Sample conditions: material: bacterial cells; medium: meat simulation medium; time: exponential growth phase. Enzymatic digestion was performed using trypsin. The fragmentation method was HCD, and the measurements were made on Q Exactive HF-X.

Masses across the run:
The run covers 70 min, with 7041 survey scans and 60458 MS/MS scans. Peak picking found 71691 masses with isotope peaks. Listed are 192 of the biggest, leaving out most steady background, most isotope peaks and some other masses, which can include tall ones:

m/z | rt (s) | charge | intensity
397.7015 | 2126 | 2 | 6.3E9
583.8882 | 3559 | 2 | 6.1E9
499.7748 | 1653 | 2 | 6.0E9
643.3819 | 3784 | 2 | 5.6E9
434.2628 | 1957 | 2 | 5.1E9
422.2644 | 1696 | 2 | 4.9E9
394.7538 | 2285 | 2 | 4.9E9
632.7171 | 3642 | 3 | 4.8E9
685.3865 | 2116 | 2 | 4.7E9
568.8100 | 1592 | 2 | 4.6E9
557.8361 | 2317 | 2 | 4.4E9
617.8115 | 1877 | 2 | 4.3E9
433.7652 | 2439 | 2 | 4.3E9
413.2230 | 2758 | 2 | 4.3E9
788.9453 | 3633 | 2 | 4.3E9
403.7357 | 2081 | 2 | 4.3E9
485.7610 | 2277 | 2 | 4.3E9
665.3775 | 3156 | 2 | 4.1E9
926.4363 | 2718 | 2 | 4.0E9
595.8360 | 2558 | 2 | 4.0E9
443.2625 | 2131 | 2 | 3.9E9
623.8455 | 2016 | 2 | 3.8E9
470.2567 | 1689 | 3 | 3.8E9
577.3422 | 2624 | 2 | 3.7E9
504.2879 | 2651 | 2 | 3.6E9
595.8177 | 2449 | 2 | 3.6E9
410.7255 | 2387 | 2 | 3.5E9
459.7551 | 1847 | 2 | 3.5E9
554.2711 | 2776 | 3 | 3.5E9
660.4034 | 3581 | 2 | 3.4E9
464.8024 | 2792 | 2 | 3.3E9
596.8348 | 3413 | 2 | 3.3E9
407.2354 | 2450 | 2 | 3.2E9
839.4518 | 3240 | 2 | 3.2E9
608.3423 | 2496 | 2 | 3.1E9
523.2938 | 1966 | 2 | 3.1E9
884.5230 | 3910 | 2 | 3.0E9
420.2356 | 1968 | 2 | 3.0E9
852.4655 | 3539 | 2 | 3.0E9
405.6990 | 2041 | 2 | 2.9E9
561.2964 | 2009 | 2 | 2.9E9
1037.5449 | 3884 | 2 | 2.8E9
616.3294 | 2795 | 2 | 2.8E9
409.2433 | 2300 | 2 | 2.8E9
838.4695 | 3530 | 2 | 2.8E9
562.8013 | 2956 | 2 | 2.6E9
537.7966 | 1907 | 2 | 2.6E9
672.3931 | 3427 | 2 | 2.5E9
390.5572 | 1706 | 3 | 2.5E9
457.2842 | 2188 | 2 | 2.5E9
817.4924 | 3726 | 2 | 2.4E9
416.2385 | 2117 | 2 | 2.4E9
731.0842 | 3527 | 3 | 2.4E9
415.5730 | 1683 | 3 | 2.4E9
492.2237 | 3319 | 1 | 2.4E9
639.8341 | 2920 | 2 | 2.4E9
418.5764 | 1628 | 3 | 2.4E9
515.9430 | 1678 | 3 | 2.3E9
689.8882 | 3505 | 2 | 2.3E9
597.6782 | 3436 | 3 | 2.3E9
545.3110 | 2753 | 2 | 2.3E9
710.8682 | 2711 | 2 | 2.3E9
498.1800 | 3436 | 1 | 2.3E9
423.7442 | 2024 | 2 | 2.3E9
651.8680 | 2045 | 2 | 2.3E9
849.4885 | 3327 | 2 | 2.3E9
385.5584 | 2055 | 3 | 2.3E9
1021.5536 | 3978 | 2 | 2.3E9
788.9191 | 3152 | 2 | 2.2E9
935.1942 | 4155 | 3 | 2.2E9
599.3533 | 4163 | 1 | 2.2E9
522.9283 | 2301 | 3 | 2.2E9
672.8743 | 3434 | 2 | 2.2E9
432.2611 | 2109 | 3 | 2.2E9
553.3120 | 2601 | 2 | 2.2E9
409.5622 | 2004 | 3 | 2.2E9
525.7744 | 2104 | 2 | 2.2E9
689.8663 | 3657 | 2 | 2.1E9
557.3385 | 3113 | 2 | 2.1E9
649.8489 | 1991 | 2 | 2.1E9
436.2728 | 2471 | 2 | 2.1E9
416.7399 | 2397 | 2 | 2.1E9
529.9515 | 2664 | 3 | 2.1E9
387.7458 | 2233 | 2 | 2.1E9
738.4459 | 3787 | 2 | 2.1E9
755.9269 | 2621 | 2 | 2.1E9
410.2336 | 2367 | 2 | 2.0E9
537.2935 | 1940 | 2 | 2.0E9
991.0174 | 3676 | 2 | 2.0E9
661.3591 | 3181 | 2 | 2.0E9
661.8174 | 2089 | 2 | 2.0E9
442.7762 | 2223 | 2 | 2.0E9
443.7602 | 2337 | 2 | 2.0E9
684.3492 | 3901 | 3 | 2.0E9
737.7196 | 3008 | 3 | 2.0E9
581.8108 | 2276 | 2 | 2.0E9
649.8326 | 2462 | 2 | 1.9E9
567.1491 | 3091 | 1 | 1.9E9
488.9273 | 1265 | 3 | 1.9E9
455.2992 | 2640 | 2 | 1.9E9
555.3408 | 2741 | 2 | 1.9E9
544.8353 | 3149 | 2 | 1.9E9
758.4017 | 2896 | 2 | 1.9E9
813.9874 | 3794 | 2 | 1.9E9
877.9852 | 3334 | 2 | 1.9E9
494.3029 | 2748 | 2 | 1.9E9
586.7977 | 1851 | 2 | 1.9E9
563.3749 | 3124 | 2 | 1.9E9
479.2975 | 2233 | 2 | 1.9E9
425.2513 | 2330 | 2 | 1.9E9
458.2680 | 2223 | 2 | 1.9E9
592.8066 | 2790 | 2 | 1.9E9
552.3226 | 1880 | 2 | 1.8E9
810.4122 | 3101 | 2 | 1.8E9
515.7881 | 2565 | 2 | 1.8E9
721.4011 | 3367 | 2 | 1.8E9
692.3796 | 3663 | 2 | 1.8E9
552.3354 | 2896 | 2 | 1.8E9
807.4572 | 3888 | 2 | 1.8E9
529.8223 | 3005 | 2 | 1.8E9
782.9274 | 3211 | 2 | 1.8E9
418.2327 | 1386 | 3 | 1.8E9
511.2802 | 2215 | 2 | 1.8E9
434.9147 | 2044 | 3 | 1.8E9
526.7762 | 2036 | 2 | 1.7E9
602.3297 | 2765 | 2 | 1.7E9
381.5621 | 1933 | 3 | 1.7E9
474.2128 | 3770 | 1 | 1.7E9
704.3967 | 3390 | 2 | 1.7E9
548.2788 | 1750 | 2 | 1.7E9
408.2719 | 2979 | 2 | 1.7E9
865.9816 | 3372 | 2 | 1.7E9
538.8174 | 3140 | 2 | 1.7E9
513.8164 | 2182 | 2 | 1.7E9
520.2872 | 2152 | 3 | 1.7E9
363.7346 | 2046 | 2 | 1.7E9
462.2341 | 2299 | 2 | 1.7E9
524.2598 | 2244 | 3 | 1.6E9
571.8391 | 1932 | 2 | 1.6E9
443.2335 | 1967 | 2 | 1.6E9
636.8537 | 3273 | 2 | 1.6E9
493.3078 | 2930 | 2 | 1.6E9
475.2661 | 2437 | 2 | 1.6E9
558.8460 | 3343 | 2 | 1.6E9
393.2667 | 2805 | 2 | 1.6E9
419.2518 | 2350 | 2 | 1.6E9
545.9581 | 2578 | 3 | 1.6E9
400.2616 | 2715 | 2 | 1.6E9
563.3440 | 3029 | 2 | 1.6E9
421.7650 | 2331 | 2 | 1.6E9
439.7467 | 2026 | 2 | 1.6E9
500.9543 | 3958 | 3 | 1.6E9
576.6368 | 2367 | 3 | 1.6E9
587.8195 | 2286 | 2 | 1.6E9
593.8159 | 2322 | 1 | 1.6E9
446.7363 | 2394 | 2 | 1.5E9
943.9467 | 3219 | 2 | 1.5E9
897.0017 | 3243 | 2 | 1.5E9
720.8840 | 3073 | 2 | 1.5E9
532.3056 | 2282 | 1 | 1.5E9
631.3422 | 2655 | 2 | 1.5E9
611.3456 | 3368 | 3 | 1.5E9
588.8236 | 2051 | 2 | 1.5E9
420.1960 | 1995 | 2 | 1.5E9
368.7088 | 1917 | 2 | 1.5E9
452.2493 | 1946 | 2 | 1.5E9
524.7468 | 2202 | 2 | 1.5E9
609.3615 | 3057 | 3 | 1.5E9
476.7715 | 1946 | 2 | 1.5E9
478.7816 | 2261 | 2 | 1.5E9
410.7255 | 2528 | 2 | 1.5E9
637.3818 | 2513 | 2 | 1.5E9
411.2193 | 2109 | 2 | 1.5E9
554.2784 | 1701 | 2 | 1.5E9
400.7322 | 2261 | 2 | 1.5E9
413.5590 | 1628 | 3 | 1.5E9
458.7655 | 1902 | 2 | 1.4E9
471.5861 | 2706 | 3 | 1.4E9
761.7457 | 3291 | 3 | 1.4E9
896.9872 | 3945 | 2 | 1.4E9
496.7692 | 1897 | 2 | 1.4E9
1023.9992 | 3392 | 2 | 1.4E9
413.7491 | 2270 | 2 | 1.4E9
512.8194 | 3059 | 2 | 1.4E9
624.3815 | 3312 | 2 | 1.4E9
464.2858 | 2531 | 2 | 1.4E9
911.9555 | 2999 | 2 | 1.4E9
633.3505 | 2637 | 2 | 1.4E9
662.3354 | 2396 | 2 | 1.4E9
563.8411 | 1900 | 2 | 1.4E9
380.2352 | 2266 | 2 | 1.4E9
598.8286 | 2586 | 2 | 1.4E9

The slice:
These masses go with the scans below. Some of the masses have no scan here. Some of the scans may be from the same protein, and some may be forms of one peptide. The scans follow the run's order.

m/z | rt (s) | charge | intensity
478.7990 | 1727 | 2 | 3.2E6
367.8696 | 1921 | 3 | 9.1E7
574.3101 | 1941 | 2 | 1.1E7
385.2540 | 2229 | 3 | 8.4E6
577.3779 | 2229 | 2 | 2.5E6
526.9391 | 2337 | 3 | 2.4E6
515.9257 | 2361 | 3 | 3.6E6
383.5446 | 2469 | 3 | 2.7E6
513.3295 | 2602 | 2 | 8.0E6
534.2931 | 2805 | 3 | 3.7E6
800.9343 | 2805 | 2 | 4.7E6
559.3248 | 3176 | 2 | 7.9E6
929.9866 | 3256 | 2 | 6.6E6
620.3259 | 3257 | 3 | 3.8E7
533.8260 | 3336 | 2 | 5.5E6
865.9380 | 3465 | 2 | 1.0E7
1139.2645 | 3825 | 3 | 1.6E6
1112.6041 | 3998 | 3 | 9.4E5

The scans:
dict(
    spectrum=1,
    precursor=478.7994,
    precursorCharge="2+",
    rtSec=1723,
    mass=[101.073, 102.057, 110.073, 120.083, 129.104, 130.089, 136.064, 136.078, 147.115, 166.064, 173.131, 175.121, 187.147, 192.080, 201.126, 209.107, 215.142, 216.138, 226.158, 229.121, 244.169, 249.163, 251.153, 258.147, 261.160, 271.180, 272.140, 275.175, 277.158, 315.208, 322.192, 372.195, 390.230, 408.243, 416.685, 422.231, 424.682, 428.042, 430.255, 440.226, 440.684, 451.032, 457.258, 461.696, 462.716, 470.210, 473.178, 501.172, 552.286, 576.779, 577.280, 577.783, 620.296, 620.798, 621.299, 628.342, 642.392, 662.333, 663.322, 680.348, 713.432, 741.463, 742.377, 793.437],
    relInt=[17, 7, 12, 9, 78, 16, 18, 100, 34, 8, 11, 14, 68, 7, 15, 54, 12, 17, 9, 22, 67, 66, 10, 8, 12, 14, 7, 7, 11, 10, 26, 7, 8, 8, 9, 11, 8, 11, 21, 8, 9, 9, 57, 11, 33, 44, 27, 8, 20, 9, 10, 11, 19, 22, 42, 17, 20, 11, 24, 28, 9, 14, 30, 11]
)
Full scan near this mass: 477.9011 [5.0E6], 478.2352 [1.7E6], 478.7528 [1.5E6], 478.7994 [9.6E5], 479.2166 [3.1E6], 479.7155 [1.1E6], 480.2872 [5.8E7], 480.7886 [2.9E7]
Interpreted peaks: {"129.104": "y1-H2O", "130.089": "y1-NH3", "147.115": "y1", "216.138": "b2", "226.158": "y2-H2O", "244.169": "y2", "315.208": "b3", "642.392": "y6", "713.432": "b7", "741.463": "y7"}
Sequence: SKVIAVDPK
Conf.: high

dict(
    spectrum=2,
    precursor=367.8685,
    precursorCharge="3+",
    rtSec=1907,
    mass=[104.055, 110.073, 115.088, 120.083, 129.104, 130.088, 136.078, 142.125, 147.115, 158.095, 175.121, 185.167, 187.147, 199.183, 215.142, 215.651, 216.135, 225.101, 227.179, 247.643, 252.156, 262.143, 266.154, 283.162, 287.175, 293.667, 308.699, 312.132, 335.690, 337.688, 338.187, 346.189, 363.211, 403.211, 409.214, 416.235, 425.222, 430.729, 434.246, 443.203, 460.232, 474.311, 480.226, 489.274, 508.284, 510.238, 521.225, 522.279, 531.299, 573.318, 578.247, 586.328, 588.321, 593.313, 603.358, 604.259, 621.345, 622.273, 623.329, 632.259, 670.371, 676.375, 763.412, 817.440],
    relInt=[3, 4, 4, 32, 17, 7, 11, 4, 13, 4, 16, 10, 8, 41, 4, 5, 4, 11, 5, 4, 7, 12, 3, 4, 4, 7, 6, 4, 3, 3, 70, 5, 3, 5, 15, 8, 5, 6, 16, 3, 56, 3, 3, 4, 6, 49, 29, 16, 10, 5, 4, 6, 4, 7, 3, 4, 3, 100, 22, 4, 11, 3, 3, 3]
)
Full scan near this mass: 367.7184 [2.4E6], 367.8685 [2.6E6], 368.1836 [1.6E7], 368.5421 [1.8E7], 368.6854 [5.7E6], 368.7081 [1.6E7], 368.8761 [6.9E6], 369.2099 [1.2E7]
Interpreted peaks: {"110.073": "immonium H", "120.083": "immonium F", "129.104": "y1-H2O", "130.088": "y1-NH3", "147.115": "y1", "262.143": "y2", "312.132": "int SHS", "337.688": "b7-H2O++", "338.187": "b3", "409.214": "y3", "425.222": "b4", "508.284": "y4", "522.279": "b5", "593.313": "b6", "676.375": "y6", "763.412": "y7"}
Sequence: LSHSPAVFDK with an M+1 precursor
Conf.: high
Looks chimeric with: ASKFPLGGNGR (3+, m/z 368.54): y1 175.121, b3 287.175, y3 346.189, y4 403.211, b4 434.246, y5 460.232, b5 531.299, y6 573.318, y7 670.371, y8 817.440

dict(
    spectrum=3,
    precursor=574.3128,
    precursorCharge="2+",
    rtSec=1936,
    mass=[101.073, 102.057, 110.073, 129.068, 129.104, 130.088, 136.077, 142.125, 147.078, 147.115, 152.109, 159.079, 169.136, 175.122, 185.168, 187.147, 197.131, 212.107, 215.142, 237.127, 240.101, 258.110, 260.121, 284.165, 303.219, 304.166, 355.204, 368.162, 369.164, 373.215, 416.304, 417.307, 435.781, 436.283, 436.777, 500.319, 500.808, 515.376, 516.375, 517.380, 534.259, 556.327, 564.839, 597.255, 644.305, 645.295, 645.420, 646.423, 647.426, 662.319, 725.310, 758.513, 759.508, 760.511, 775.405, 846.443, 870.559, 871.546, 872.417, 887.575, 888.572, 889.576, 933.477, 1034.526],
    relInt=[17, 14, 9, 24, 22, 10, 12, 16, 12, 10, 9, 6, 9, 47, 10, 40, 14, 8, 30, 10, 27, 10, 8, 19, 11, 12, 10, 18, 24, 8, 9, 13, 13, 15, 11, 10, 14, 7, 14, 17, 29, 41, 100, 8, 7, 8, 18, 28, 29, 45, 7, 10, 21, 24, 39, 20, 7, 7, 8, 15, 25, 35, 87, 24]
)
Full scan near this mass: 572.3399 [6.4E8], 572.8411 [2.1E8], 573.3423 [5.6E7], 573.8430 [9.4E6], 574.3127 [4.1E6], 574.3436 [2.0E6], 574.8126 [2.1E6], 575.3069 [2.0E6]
Interpreted peaks: {"101.073": "immonium Q", "102.057": "immonium E", "175.122": "y1", "187.147": "a2", "197.131": "b2-H2O", "215.142": "b2", "284.165": "b3-H2O", "304.166": "y2", "355.204": "b4-H2O", "373.215": "b4", "534.259": "y4", "644.305": "y5-H2O", "645.295": "y5-NH3", "662.319": "y5", "775.405": "y6", "846.443": "y7", "933.477": "y8", "1034.526": "y9"}
Sequence: LTSALQTEER
Conf.: very high

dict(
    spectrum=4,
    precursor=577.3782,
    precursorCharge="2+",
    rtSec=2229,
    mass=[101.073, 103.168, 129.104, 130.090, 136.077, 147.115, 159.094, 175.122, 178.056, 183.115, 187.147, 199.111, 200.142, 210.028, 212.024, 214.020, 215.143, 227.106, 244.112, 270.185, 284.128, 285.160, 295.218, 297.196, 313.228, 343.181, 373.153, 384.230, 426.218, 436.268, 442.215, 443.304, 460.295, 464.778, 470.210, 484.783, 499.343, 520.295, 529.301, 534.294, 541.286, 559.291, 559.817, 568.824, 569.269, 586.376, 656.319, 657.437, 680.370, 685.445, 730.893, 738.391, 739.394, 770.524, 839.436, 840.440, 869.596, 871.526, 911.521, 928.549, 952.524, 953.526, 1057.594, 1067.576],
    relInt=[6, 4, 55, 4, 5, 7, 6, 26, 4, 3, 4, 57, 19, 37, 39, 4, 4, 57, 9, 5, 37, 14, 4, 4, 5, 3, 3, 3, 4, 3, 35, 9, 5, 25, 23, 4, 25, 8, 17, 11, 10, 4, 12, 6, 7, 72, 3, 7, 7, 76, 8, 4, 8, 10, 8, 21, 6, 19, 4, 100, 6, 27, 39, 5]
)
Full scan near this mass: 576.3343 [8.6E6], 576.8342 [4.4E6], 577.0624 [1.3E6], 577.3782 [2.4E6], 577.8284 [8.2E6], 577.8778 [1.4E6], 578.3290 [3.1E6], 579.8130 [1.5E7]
Interpreted peaks: {"101.073": "immonium Q", "129.104": "a2", "130.090": "y1-NH3", "147.115": "y1", "270.185": "y5-NH3++", "285.160": "b3", "384.230": "b4", "443.304": "y4", "657.437": "y6", "770.524": "y7", "869.596": "y8"}
Sequence: VGQVLTLPAKK
Conf.: high
Looks chimeric with: AKLTYDALTR (2+, m/z 576.33): y1 175.122, b2 200.142, b3 313.228, y4 460.295, y6 738.391, y7 839.436, y8 952.524

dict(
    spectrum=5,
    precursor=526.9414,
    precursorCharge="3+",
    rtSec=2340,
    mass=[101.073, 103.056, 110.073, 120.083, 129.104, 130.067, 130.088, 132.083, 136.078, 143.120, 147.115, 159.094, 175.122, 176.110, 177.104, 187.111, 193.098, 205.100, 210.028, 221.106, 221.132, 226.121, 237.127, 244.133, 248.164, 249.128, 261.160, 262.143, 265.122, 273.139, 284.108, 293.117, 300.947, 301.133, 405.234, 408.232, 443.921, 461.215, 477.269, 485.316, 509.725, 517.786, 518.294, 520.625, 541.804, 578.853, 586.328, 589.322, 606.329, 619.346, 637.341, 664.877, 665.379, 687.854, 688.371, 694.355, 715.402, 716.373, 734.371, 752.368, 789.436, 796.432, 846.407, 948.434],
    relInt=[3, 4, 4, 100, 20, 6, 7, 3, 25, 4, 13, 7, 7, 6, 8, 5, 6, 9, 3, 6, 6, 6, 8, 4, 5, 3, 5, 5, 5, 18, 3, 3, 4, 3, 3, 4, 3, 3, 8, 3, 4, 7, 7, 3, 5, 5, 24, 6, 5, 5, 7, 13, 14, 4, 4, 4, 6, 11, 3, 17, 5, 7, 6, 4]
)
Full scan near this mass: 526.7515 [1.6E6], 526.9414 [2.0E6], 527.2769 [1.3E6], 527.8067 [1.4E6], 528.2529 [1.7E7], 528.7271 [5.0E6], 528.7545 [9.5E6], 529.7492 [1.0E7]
Interpreted peaks: -
Sequence: unknown

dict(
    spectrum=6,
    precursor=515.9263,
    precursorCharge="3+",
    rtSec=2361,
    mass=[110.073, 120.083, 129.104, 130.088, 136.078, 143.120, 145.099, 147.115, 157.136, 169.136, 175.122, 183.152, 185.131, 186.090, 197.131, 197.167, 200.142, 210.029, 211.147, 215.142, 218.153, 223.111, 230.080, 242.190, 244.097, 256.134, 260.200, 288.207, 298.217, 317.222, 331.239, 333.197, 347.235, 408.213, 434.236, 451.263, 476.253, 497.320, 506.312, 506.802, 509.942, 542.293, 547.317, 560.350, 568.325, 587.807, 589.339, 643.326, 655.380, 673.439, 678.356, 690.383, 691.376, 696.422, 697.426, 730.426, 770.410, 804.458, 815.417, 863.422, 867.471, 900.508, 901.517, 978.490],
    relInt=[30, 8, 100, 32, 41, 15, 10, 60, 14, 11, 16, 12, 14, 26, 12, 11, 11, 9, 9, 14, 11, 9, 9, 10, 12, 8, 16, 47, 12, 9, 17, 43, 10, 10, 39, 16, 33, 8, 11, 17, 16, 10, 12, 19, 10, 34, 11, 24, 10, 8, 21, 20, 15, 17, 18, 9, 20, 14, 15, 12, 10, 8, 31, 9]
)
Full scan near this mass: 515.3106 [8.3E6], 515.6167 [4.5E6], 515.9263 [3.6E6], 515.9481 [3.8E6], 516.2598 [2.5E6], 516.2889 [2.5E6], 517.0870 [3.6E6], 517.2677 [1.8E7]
Interpreted peaks: -
Sequence: unidentified

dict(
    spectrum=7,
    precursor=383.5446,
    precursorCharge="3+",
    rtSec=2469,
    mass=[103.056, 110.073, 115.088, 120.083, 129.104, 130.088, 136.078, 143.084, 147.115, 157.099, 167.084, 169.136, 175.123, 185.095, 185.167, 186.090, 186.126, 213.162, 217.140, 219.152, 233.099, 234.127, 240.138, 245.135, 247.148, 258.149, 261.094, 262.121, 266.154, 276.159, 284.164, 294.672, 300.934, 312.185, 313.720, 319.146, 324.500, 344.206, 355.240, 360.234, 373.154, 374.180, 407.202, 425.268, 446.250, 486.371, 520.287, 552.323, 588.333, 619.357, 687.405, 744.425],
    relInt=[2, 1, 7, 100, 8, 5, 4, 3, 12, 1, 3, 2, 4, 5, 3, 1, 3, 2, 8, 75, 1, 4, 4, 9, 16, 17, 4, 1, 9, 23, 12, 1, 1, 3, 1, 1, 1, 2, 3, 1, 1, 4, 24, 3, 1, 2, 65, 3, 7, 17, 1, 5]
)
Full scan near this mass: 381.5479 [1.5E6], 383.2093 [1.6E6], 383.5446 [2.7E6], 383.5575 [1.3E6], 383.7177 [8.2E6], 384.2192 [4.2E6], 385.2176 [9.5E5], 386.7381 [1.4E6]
Interpreted peaks: {"110.073": "immonium H", "115.088": "a2", "120.083": "immonium F", "136.078": "immonium Y", "143.084": "b2", "175.123": "y1", "294.672": "y4++", "312.185": "y2", "319.146": "int NFG", "344.206": "y5++", "425.268": "y3", "446.250": "y7++", "588.333": "y4", "687.405": "y5", "744.425": "y6"}
Sequence: AANFGVYIHR with an M+1 precursor
Conf.: high

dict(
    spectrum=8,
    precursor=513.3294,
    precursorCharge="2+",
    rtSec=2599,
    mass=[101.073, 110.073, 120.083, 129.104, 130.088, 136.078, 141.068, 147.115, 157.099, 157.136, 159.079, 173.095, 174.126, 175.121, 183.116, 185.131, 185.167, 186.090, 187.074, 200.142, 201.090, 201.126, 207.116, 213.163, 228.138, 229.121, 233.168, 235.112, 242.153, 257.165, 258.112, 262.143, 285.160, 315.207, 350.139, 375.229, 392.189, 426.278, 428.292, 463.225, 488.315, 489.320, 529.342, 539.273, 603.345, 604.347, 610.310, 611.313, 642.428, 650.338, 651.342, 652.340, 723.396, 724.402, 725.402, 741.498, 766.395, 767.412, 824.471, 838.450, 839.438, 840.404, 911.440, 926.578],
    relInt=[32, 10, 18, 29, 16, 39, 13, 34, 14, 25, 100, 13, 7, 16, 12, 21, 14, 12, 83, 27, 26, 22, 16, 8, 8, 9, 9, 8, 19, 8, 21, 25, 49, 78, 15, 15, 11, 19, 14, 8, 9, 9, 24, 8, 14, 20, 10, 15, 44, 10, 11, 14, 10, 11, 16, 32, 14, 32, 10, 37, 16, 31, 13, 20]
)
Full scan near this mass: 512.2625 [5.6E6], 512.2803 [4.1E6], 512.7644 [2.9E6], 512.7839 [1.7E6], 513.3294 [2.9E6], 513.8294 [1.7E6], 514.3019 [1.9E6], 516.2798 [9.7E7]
Compared with scan 4, this peptide measures about 128.10 Da lighter. Recurring here: scan 4's b3 and y1. Shifted by that mass: scan 4's y4 to 315.207 (y3 here), y6 to 529.342 (y5 here), y7 to 642.428 (y6 here), y8 to 741.498 (y7 here).
Interpreted peaks: {"101.073": "immonium Q", "129.104": "a2", "130.088": "y1-NH3", "147.115": "y1", "157.099": "b2", "200.142": "y2-H2O", "201.126": "y2-NH3", "257.165": "a3", "285.160": "b3", "315.207": "y3", "426.278": "y8-H2O++", "428.292": "y4", "529.342": "y5", "642.428": "y6", "741.498": "y7", "926.578": "y9"}
Sequence: VGQVLTLPAK
Conf.: very high
Looks chimeric with: DAAYDIIDK (2+, m/z 512.26): b2 187.074, b3 258.112, y2 262.143, y3 375.229, y4 488.315, y5 603.345

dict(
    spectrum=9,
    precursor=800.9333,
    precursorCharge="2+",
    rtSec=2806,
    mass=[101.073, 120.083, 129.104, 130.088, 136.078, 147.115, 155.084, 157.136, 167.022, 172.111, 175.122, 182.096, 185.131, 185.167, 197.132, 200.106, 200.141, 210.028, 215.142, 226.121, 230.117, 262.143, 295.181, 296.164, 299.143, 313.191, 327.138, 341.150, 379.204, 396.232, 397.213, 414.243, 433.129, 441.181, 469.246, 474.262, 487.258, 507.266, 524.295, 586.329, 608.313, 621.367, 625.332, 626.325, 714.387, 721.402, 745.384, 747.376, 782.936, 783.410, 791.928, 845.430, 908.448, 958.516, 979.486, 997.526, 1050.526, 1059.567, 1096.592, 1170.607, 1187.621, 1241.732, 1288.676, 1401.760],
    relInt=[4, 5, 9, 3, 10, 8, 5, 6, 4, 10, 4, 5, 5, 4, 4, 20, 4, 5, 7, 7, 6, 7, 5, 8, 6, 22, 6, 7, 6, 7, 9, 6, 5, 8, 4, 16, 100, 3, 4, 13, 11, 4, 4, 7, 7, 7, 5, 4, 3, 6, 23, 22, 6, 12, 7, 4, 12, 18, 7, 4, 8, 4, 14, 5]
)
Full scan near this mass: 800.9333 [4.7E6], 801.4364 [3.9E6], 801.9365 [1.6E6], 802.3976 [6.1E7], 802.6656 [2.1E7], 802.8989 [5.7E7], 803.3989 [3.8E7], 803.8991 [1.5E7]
Interpreted peaks: {"101.073": "a1", "129.104": "y1-H2O", "130.088": "y1-NH3", "147.115": "y1", "157.136": "int AL-CO", "172.111": "a2", "182.096": "b2-H2O", "185.131": "int AL", "197.132": "int VP", "200.106": "b2", "215.142": "int LT", "226.121": "int PQ", "230.117": "int TQ", "262.143": "y2", "295.181": "b3-H2O", "296.164": "b3-NH3", "313.191": "b3", "341.150": "int PQD", "396.232": "b4-H2O", "397.213": "b4-NH3", "414.243": "b4", "469.246": "y4-H2O", "487.258": "y4", "524.295": "b5-H2O", "586.329": "y5", "626.325": "b6-NH3", "714.387": "y6", "791.928": "prec-H2O++", "845.430": "y7", "958.516": "y8", "997.526": "b9-H2O", "1059.567": "y9", "1096.592": "b10-H2O", "1170.607": "y10-NH3", "1187.621": "y10", "1288.676": "y11", "1401.760": "y12"}
Sequence: QALTQTIMQVPQDK
Conf.: very high

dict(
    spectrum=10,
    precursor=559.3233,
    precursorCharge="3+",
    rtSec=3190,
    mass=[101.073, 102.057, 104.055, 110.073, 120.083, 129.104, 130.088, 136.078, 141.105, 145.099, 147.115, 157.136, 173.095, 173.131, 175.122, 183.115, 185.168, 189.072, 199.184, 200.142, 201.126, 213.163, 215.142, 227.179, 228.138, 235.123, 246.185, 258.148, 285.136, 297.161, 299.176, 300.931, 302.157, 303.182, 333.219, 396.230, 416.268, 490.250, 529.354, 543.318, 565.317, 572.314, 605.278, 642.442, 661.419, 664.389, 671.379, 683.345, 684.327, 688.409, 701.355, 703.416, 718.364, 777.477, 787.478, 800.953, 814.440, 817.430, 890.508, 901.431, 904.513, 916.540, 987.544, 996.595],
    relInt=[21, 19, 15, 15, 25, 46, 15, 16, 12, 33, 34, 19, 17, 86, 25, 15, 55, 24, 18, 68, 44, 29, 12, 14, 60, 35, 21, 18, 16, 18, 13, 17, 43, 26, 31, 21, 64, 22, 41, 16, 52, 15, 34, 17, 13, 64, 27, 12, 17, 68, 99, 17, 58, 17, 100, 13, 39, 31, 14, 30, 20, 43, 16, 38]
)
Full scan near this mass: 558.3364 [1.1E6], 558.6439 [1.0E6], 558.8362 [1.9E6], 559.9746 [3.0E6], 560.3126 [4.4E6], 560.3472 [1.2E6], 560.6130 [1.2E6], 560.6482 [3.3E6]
Interpreted peaks: {"101.073": "immonium Q", "102.057": "immonium E", "110.073": "immonium H", "120.083": "immonium F", "175.122": "y1", "200.142": "a2", "228.138": "b2", "299.176": "b3", "303.182": "y3", "396.230": "b4", "416.268": "y4", "529.354": "y5", "642.442": "y6", "996.595": "y9"}
Sequence: NLAPHFPEQLIIAGR
Conf.: very high
Looks chimeric with: TAGDKLDEAIVNYIR (3+, m/z 559.97): b2 173.095, y4 565.317, y5 664.389, b7 701.355, y6 777.477

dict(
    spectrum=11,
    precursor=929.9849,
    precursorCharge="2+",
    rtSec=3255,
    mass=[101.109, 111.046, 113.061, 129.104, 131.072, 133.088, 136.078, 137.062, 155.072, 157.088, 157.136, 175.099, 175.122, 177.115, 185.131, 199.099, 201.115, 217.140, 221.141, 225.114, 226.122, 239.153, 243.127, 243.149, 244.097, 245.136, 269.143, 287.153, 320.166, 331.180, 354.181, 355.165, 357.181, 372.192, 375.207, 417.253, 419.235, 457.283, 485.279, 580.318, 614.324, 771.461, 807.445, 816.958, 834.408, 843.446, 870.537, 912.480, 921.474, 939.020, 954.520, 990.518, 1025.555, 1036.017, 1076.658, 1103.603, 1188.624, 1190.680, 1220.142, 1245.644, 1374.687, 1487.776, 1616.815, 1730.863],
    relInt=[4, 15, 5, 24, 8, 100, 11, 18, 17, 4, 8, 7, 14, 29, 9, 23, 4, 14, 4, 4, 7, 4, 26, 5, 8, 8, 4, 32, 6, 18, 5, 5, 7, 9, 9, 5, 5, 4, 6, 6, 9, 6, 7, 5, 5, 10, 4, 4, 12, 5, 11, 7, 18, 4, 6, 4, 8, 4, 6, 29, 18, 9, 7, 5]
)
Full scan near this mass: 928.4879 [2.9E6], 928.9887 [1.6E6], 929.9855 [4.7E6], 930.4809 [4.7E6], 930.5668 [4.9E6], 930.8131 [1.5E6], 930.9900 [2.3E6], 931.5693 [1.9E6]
Interpreted peaks: {"101.109": "a1", "136.078": "immonium Y", "175.122": "y1", "226.122": "b2-NH3", "243.149": "b2", "354.181": "b3-H2O", "355.165": "b3-NH3", "357.181": "int NEL", "372.192": "b3", "375.207": "int FNL", "417.253": "y3", "457.283": "a4", "485.279": "b4", "580.318": "y4", "614.324": "b5", "807.445": "y6", "834.408": "b7", "921.474": "prec-NH3++", "954.520": "y7", "1025.555": "y8", "1188.624": "y9", "1245.644": "y10", "1374.687": "y11", "1487.776": "y12", "1616.815": "y13", "1730.863": "y14"}
Sequence: KNELEGYAFNLYLER
Conf.: very high

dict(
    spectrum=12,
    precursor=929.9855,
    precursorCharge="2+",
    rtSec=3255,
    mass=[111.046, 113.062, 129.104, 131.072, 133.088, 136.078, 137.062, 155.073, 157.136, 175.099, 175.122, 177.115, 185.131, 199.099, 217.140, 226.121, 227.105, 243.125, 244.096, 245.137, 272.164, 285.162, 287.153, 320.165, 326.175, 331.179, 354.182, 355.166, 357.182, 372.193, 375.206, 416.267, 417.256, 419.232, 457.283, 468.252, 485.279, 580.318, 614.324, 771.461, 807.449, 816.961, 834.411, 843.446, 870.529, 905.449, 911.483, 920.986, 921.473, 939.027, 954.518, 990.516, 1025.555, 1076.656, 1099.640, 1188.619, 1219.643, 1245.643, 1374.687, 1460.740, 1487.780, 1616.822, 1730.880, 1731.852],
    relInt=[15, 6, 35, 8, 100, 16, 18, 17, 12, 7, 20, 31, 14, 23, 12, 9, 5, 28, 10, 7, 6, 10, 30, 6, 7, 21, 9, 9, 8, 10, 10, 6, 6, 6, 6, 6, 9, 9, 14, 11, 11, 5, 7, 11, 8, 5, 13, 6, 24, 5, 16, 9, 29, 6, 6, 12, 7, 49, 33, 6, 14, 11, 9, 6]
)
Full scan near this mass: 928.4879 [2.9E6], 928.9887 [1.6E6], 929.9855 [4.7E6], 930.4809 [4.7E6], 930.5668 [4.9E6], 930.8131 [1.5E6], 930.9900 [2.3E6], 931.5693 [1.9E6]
Same precursor as scan 11 and at about the same time. The peaks in common include scan 11's y6, y7, y8, y9, y10, y11, y12 and y13.
Interpreted peaks: {"136.078": "immonium Y", "175.122": "y1", "226.121": "b2-NH3", "354.182": "b3-H2O", "355.166": "b3-NH3", "357.182": "int NEL", "372.193": "b3", "375.206": "int FNL", "417.256": "y3", "457.283": "a4", "468.252": "b4-NH3", "485.279": "b4", "580.318": "y4", "614.324": "b5", "807.449": "y6", "834.411": "b7", "905.449": "b8", "920.986": "prec-H2O++", "921.473": "prec-NH3++", "954.518": "y7", "1025.555": "y8", "1188.619": "y9", "1245.643": "y10", "1374.687": "y11", "1487.780": "y12", "1616.822": "y13"}
Sequence: KNELEGYAFNLYLER
Conf.: very high

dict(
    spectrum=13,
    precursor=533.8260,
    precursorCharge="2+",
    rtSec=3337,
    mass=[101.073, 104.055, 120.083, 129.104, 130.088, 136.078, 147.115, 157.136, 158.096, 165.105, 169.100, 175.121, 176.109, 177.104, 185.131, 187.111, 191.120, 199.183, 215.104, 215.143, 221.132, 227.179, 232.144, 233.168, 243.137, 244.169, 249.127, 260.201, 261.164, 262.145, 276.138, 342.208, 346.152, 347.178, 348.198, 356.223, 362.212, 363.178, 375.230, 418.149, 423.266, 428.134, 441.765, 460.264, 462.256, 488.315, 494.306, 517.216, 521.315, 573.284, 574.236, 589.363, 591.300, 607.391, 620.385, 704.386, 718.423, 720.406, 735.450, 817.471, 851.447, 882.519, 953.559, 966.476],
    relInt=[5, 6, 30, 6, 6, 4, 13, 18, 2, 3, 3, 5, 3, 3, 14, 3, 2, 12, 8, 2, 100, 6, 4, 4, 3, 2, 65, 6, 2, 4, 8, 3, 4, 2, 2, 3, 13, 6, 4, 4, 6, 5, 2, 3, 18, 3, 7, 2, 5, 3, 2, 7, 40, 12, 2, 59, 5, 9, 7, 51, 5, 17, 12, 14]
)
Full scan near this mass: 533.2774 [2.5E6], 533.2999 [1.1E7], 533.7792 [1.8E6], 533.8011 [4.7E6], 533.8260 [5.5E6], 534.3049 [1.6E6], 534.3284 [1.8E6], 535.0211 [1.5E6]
Interpreted peaks: {"101.073": "immonium Q", "120.083": "immonium F", "129.104": "y1-H2O", "130.088": "y1-NH3", "136.078": "immonium Y", "147.115": "y1", "157.136": "a2", "185.131": "b2", "260.201": "y2", "347.178": "int AFQ", "348.198": "int LAY", "423.266": "y3", "441.765": "y7++", "460.264": "b4", "494.306": "y4", "607.391": "y5", "718.423": "y6-NH3", "735.450": "y6", "882.519": "y7", "953.559": "y8"}
Sequence: IAFQLAYLK
Conf.: very high
Looks chimeric with: TFIIEVMGR (2+, m/z 533.30): y1 175.121, y2 232.144, b2 249.127, b3 362.212, y4 462.256, y5 591.300, y6 704.386, y7 817.471

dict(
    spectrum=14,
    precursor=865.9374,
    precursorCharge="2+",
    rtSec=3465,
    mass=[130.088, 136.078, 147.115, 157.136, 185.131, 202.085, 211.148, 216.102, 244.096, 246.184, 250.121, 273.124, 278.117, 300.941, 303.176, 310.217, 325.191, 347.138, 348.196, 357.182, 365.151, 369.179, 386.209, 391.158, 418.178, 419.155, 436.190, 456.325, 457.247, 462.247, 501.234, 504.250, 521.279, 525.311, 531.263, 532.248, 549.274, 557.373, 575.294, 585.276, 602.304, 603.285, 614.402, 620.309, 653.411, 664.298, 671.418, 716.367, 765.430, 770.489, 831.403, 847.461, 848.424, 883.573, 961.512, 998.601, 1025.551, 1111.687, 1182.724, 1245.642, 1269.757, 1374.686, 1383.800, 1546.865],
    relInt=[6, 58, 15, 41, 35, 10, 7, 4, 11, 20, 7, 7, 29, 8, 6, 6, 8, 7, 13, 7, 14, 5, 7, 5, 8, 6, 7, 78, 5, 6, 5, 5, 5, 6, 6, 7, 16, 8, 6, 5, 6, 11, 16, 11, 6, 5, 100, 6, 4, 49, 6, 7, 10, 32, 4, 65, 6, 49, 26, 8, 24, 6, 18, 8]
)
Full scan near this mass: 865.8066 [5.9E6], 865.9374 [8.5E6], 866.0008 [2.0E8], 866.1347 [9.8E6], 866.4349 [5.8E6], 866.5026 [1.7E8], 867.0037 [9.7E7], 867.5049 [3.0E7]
Compared with scan 11, the neutral mass is about 128.10 Da lighter. Shared peaks include that scan's y8, y10 and y11. Shifted by that mass: that scan's b3 to 244.096 (b2 here), b4 to 357.182 (b3 here).
Interpreted peaks: {"136.078": "immonium Y", "216.102": "a2", "244.096": "b2", "357.182": "b3", "1025.551": "y8", "1245.642": "y10", "1374.686": "y11"}
Sequence: NELEGYAFNLYLER
Conf.: high
Looks chimeric with: AIYNSALDLVGGTPIVK (2+, m/z 866.00): y1 147.115, b2 185.131, y2 246.184, b3 348.196, y4 456.325, b5 549.274, y5 557.373, b6 620.309, y7 671.418, y8 770.489, b8 848.424, y9 883.573, b9 961.512, y10 998.601, y11 1111.687, y12 1182.724, y13 1269.757, y14 1383.800, y15 1546.865

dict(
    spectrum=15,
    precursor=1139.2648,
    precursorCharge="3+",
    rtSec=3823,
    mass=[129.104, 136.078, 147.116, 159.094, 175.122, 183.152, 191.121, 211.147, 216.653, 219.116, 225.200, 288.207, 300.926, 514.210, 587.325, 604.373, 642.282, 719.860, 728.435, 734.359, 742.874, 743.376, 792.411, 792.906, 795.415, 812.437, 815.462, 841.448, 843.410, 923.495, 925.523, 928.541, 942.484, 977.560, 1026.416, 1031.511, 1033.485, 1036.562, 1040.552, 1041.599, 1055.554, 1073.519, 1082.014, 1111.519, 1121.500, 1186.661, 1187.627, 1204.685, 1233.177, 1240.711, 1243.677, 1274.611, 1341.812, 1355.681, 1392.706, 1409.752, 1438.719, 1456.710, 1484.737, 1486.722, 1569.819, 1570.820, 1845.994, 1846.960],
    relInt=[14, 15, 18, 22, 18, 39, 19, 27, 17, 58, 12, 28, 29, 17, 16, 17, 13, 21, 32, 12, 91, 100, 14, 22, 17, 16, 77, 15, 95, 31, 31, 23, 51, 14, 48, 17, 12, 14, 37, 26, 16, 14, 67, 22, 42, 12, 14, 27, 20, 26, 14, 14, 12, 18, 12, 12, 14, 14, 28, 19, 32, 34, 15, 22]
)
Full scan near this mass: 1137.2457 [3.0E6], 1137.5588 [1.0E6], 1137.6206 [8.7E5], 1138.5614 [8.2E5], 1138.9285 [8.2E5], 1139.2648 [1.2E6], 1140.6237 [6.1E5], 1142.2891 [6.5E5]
Interpreted peaks: {"129.104": "y1-H2O", "136.078": "immonium Y", "147.116": "y1", "159.094": "immonium W", "642.282": "int PTEGEQ", "719.860": "b12-H2O++", "728.435": "y6", "795.415": "b7-NH3", "812.437": "b7", "815.462": "y7", "923.495": "y16++", "925.523": "b8", "928.541": "y8", "1033.485": "b18-NH3++", "1040.552": "b9", "1186.661": "y10-H2O", "1204.685": "y10", "1355.681": "b11", "1392.706": "b24++", "1438.719": "b12-H2O", "1456.710": "b12", "1569.819": "b13", "1570.820": "b13 isotope", "1845.994": "y16"}
Sequence: AIRDNEIIDWETLPTEGEQYLISPIELEK with an M+1 precursor
Conf.: high

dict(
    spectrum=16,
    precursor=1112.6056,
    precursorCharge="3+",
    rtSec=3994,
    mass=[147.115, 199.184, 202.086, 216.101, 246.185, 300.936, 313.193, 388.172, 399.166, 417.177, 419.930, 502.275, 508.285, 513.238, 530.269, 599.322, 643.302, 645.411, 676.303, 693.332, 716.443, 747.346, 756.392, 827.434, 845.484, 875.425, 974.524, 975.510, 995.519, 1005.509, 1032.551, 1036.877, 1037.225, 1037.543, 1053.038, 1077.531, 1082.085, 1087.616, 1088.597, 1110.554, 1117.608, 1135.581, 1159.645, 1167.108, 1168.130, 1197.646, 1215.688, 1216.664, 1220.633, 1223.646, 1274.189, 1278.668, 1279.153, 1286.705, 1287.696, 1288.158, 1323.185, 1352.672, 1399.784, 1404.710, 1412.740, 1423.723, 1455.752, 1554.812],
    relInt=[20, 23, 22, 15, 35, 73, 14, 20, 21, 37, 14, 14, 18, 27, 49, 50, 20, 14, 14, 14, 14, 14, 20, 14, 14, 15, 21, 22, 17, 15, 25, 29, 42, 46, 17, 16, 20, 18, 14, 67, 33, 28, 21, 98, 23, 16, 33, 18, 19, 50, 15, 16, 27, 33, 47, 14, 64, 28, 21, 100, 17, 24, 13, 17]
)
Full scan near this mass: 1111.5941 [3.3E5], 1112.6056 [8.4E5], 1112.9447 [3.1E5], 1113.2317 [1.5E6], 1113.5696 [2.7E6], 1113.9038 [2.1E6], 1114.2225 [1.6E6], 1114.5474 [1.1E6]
Interpreted peaks: {"199.184": "a2", "975.510": "y17++", "1032.551": "y18++", "1036.877": "y28+++", "1082.085": "y19++", "1117.608": "y20++", "1216.664": "y22++", "1274.189": "y23++", "1455.752": "y26++", "1554.812": "y28++"}
Sequence: LIPTSFEDVVAVNALYRPGPMEQISTFIAR with an M+1 precursor
Conf.: high

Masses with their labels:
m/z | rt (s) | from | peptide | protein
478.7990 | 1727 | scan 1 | SKVIAVDPK | LysM domain-containing protein (A0A1D2LCL3)
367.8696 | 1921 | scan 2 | LSHSPAVFDK with an M+1 precursor | gltX
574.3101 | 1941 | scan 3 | LTSALQTEER | DNA polymerase III subunit alpha (A0A1D2LZ02)
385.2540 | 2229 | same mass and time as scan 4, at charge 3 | VGQVLTLPAKK | LysM domain-containing protein (A0A1D2LCL3)
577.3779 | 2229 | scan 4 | VGQVLTLPAKK | LysM domain-containing protein (A0A1D2LCL3)
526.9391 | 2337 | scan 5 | unknown | -
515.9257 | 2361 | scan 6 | unknown | -
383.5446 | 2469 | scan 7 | AANFGVYIHR with an M+1 precursor | DNA polymerase III subunit alpha (A0A1D2LZ02)
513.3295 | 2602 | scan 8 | VGQVLTLPAK | LysM domain-containing protein (A0A1D2LCL3)
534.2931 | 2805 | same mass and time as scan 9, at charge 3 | QALTQTIMQVPQDK | DNA polymerase III subunit alpha (A0A1D2LZ02)
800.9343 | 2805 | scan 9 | QALTQTIMQVPQDK | DNA polymerase III subunit alpha (A0A1D2LZ02)
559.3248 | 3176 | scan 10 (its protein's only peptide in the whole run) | NLAPHFPEQLIIAGR | Saccharopine dehydrogenase NADP binding domain-containing protein (A0A1D2L6B2) (rests on one peptide)
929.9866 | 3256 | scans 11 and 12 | KNELEGYAFNLYLER | Putative chaperone involved in Fe-S cluster assembly (A0A2X0S2B7)
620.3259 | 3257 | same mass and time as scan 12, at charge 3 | KNELEGYAFNLYLER | Putative chaperone involved in Fe-S cluster assembly (A0A2X0S2B7)
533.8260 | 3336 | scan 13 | IAFQLAYLK | DNA polymerase III subunit alpha (A0A1D2LZ02)
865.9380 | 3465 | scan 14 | NELEGYAFNLYLER | Putative chaperone involved in Fe-S cluster assembly (A0A2X0S2B7)
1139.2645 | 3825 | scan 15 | AIRDNEIIDWETLPTEGEQYLISPIELEK with an M+1 precursor | DNA polymerase III subunit alpha (A0A1D2LZ02)
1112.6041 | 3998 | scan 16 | LIPTSFEDVVAVNALYRPGPMEQISTFIAR with an M+1 precursor | DNA polymerase III subunit alpha (A0A1D2LZ02)

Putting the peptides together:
- Scans 1, 4 and 8: 3 peptides of LysM domain-containing protein (CNY62_11340, A0A1D2LCL3). These scans cover residues 73-83 and 152-160 of its 214 residues.
- Scans 3, 7, 9, 13, 15 and 16: 6 peptides of DNA polymerase III subunit alpha (CNY62_08770, A0A1D2LZ02). These scans cover residues 98-107, 195-223, 585-614, 722-730 and 927-950 of its 1098 residues.
- Scans 11, 12 and 14: 2 peptides of Putative chaperone involved in Fe-S cluster assembly (BTBSAS_220034, A0A2X0S2B7). These scans cover residues 24-38 of its 189 residues.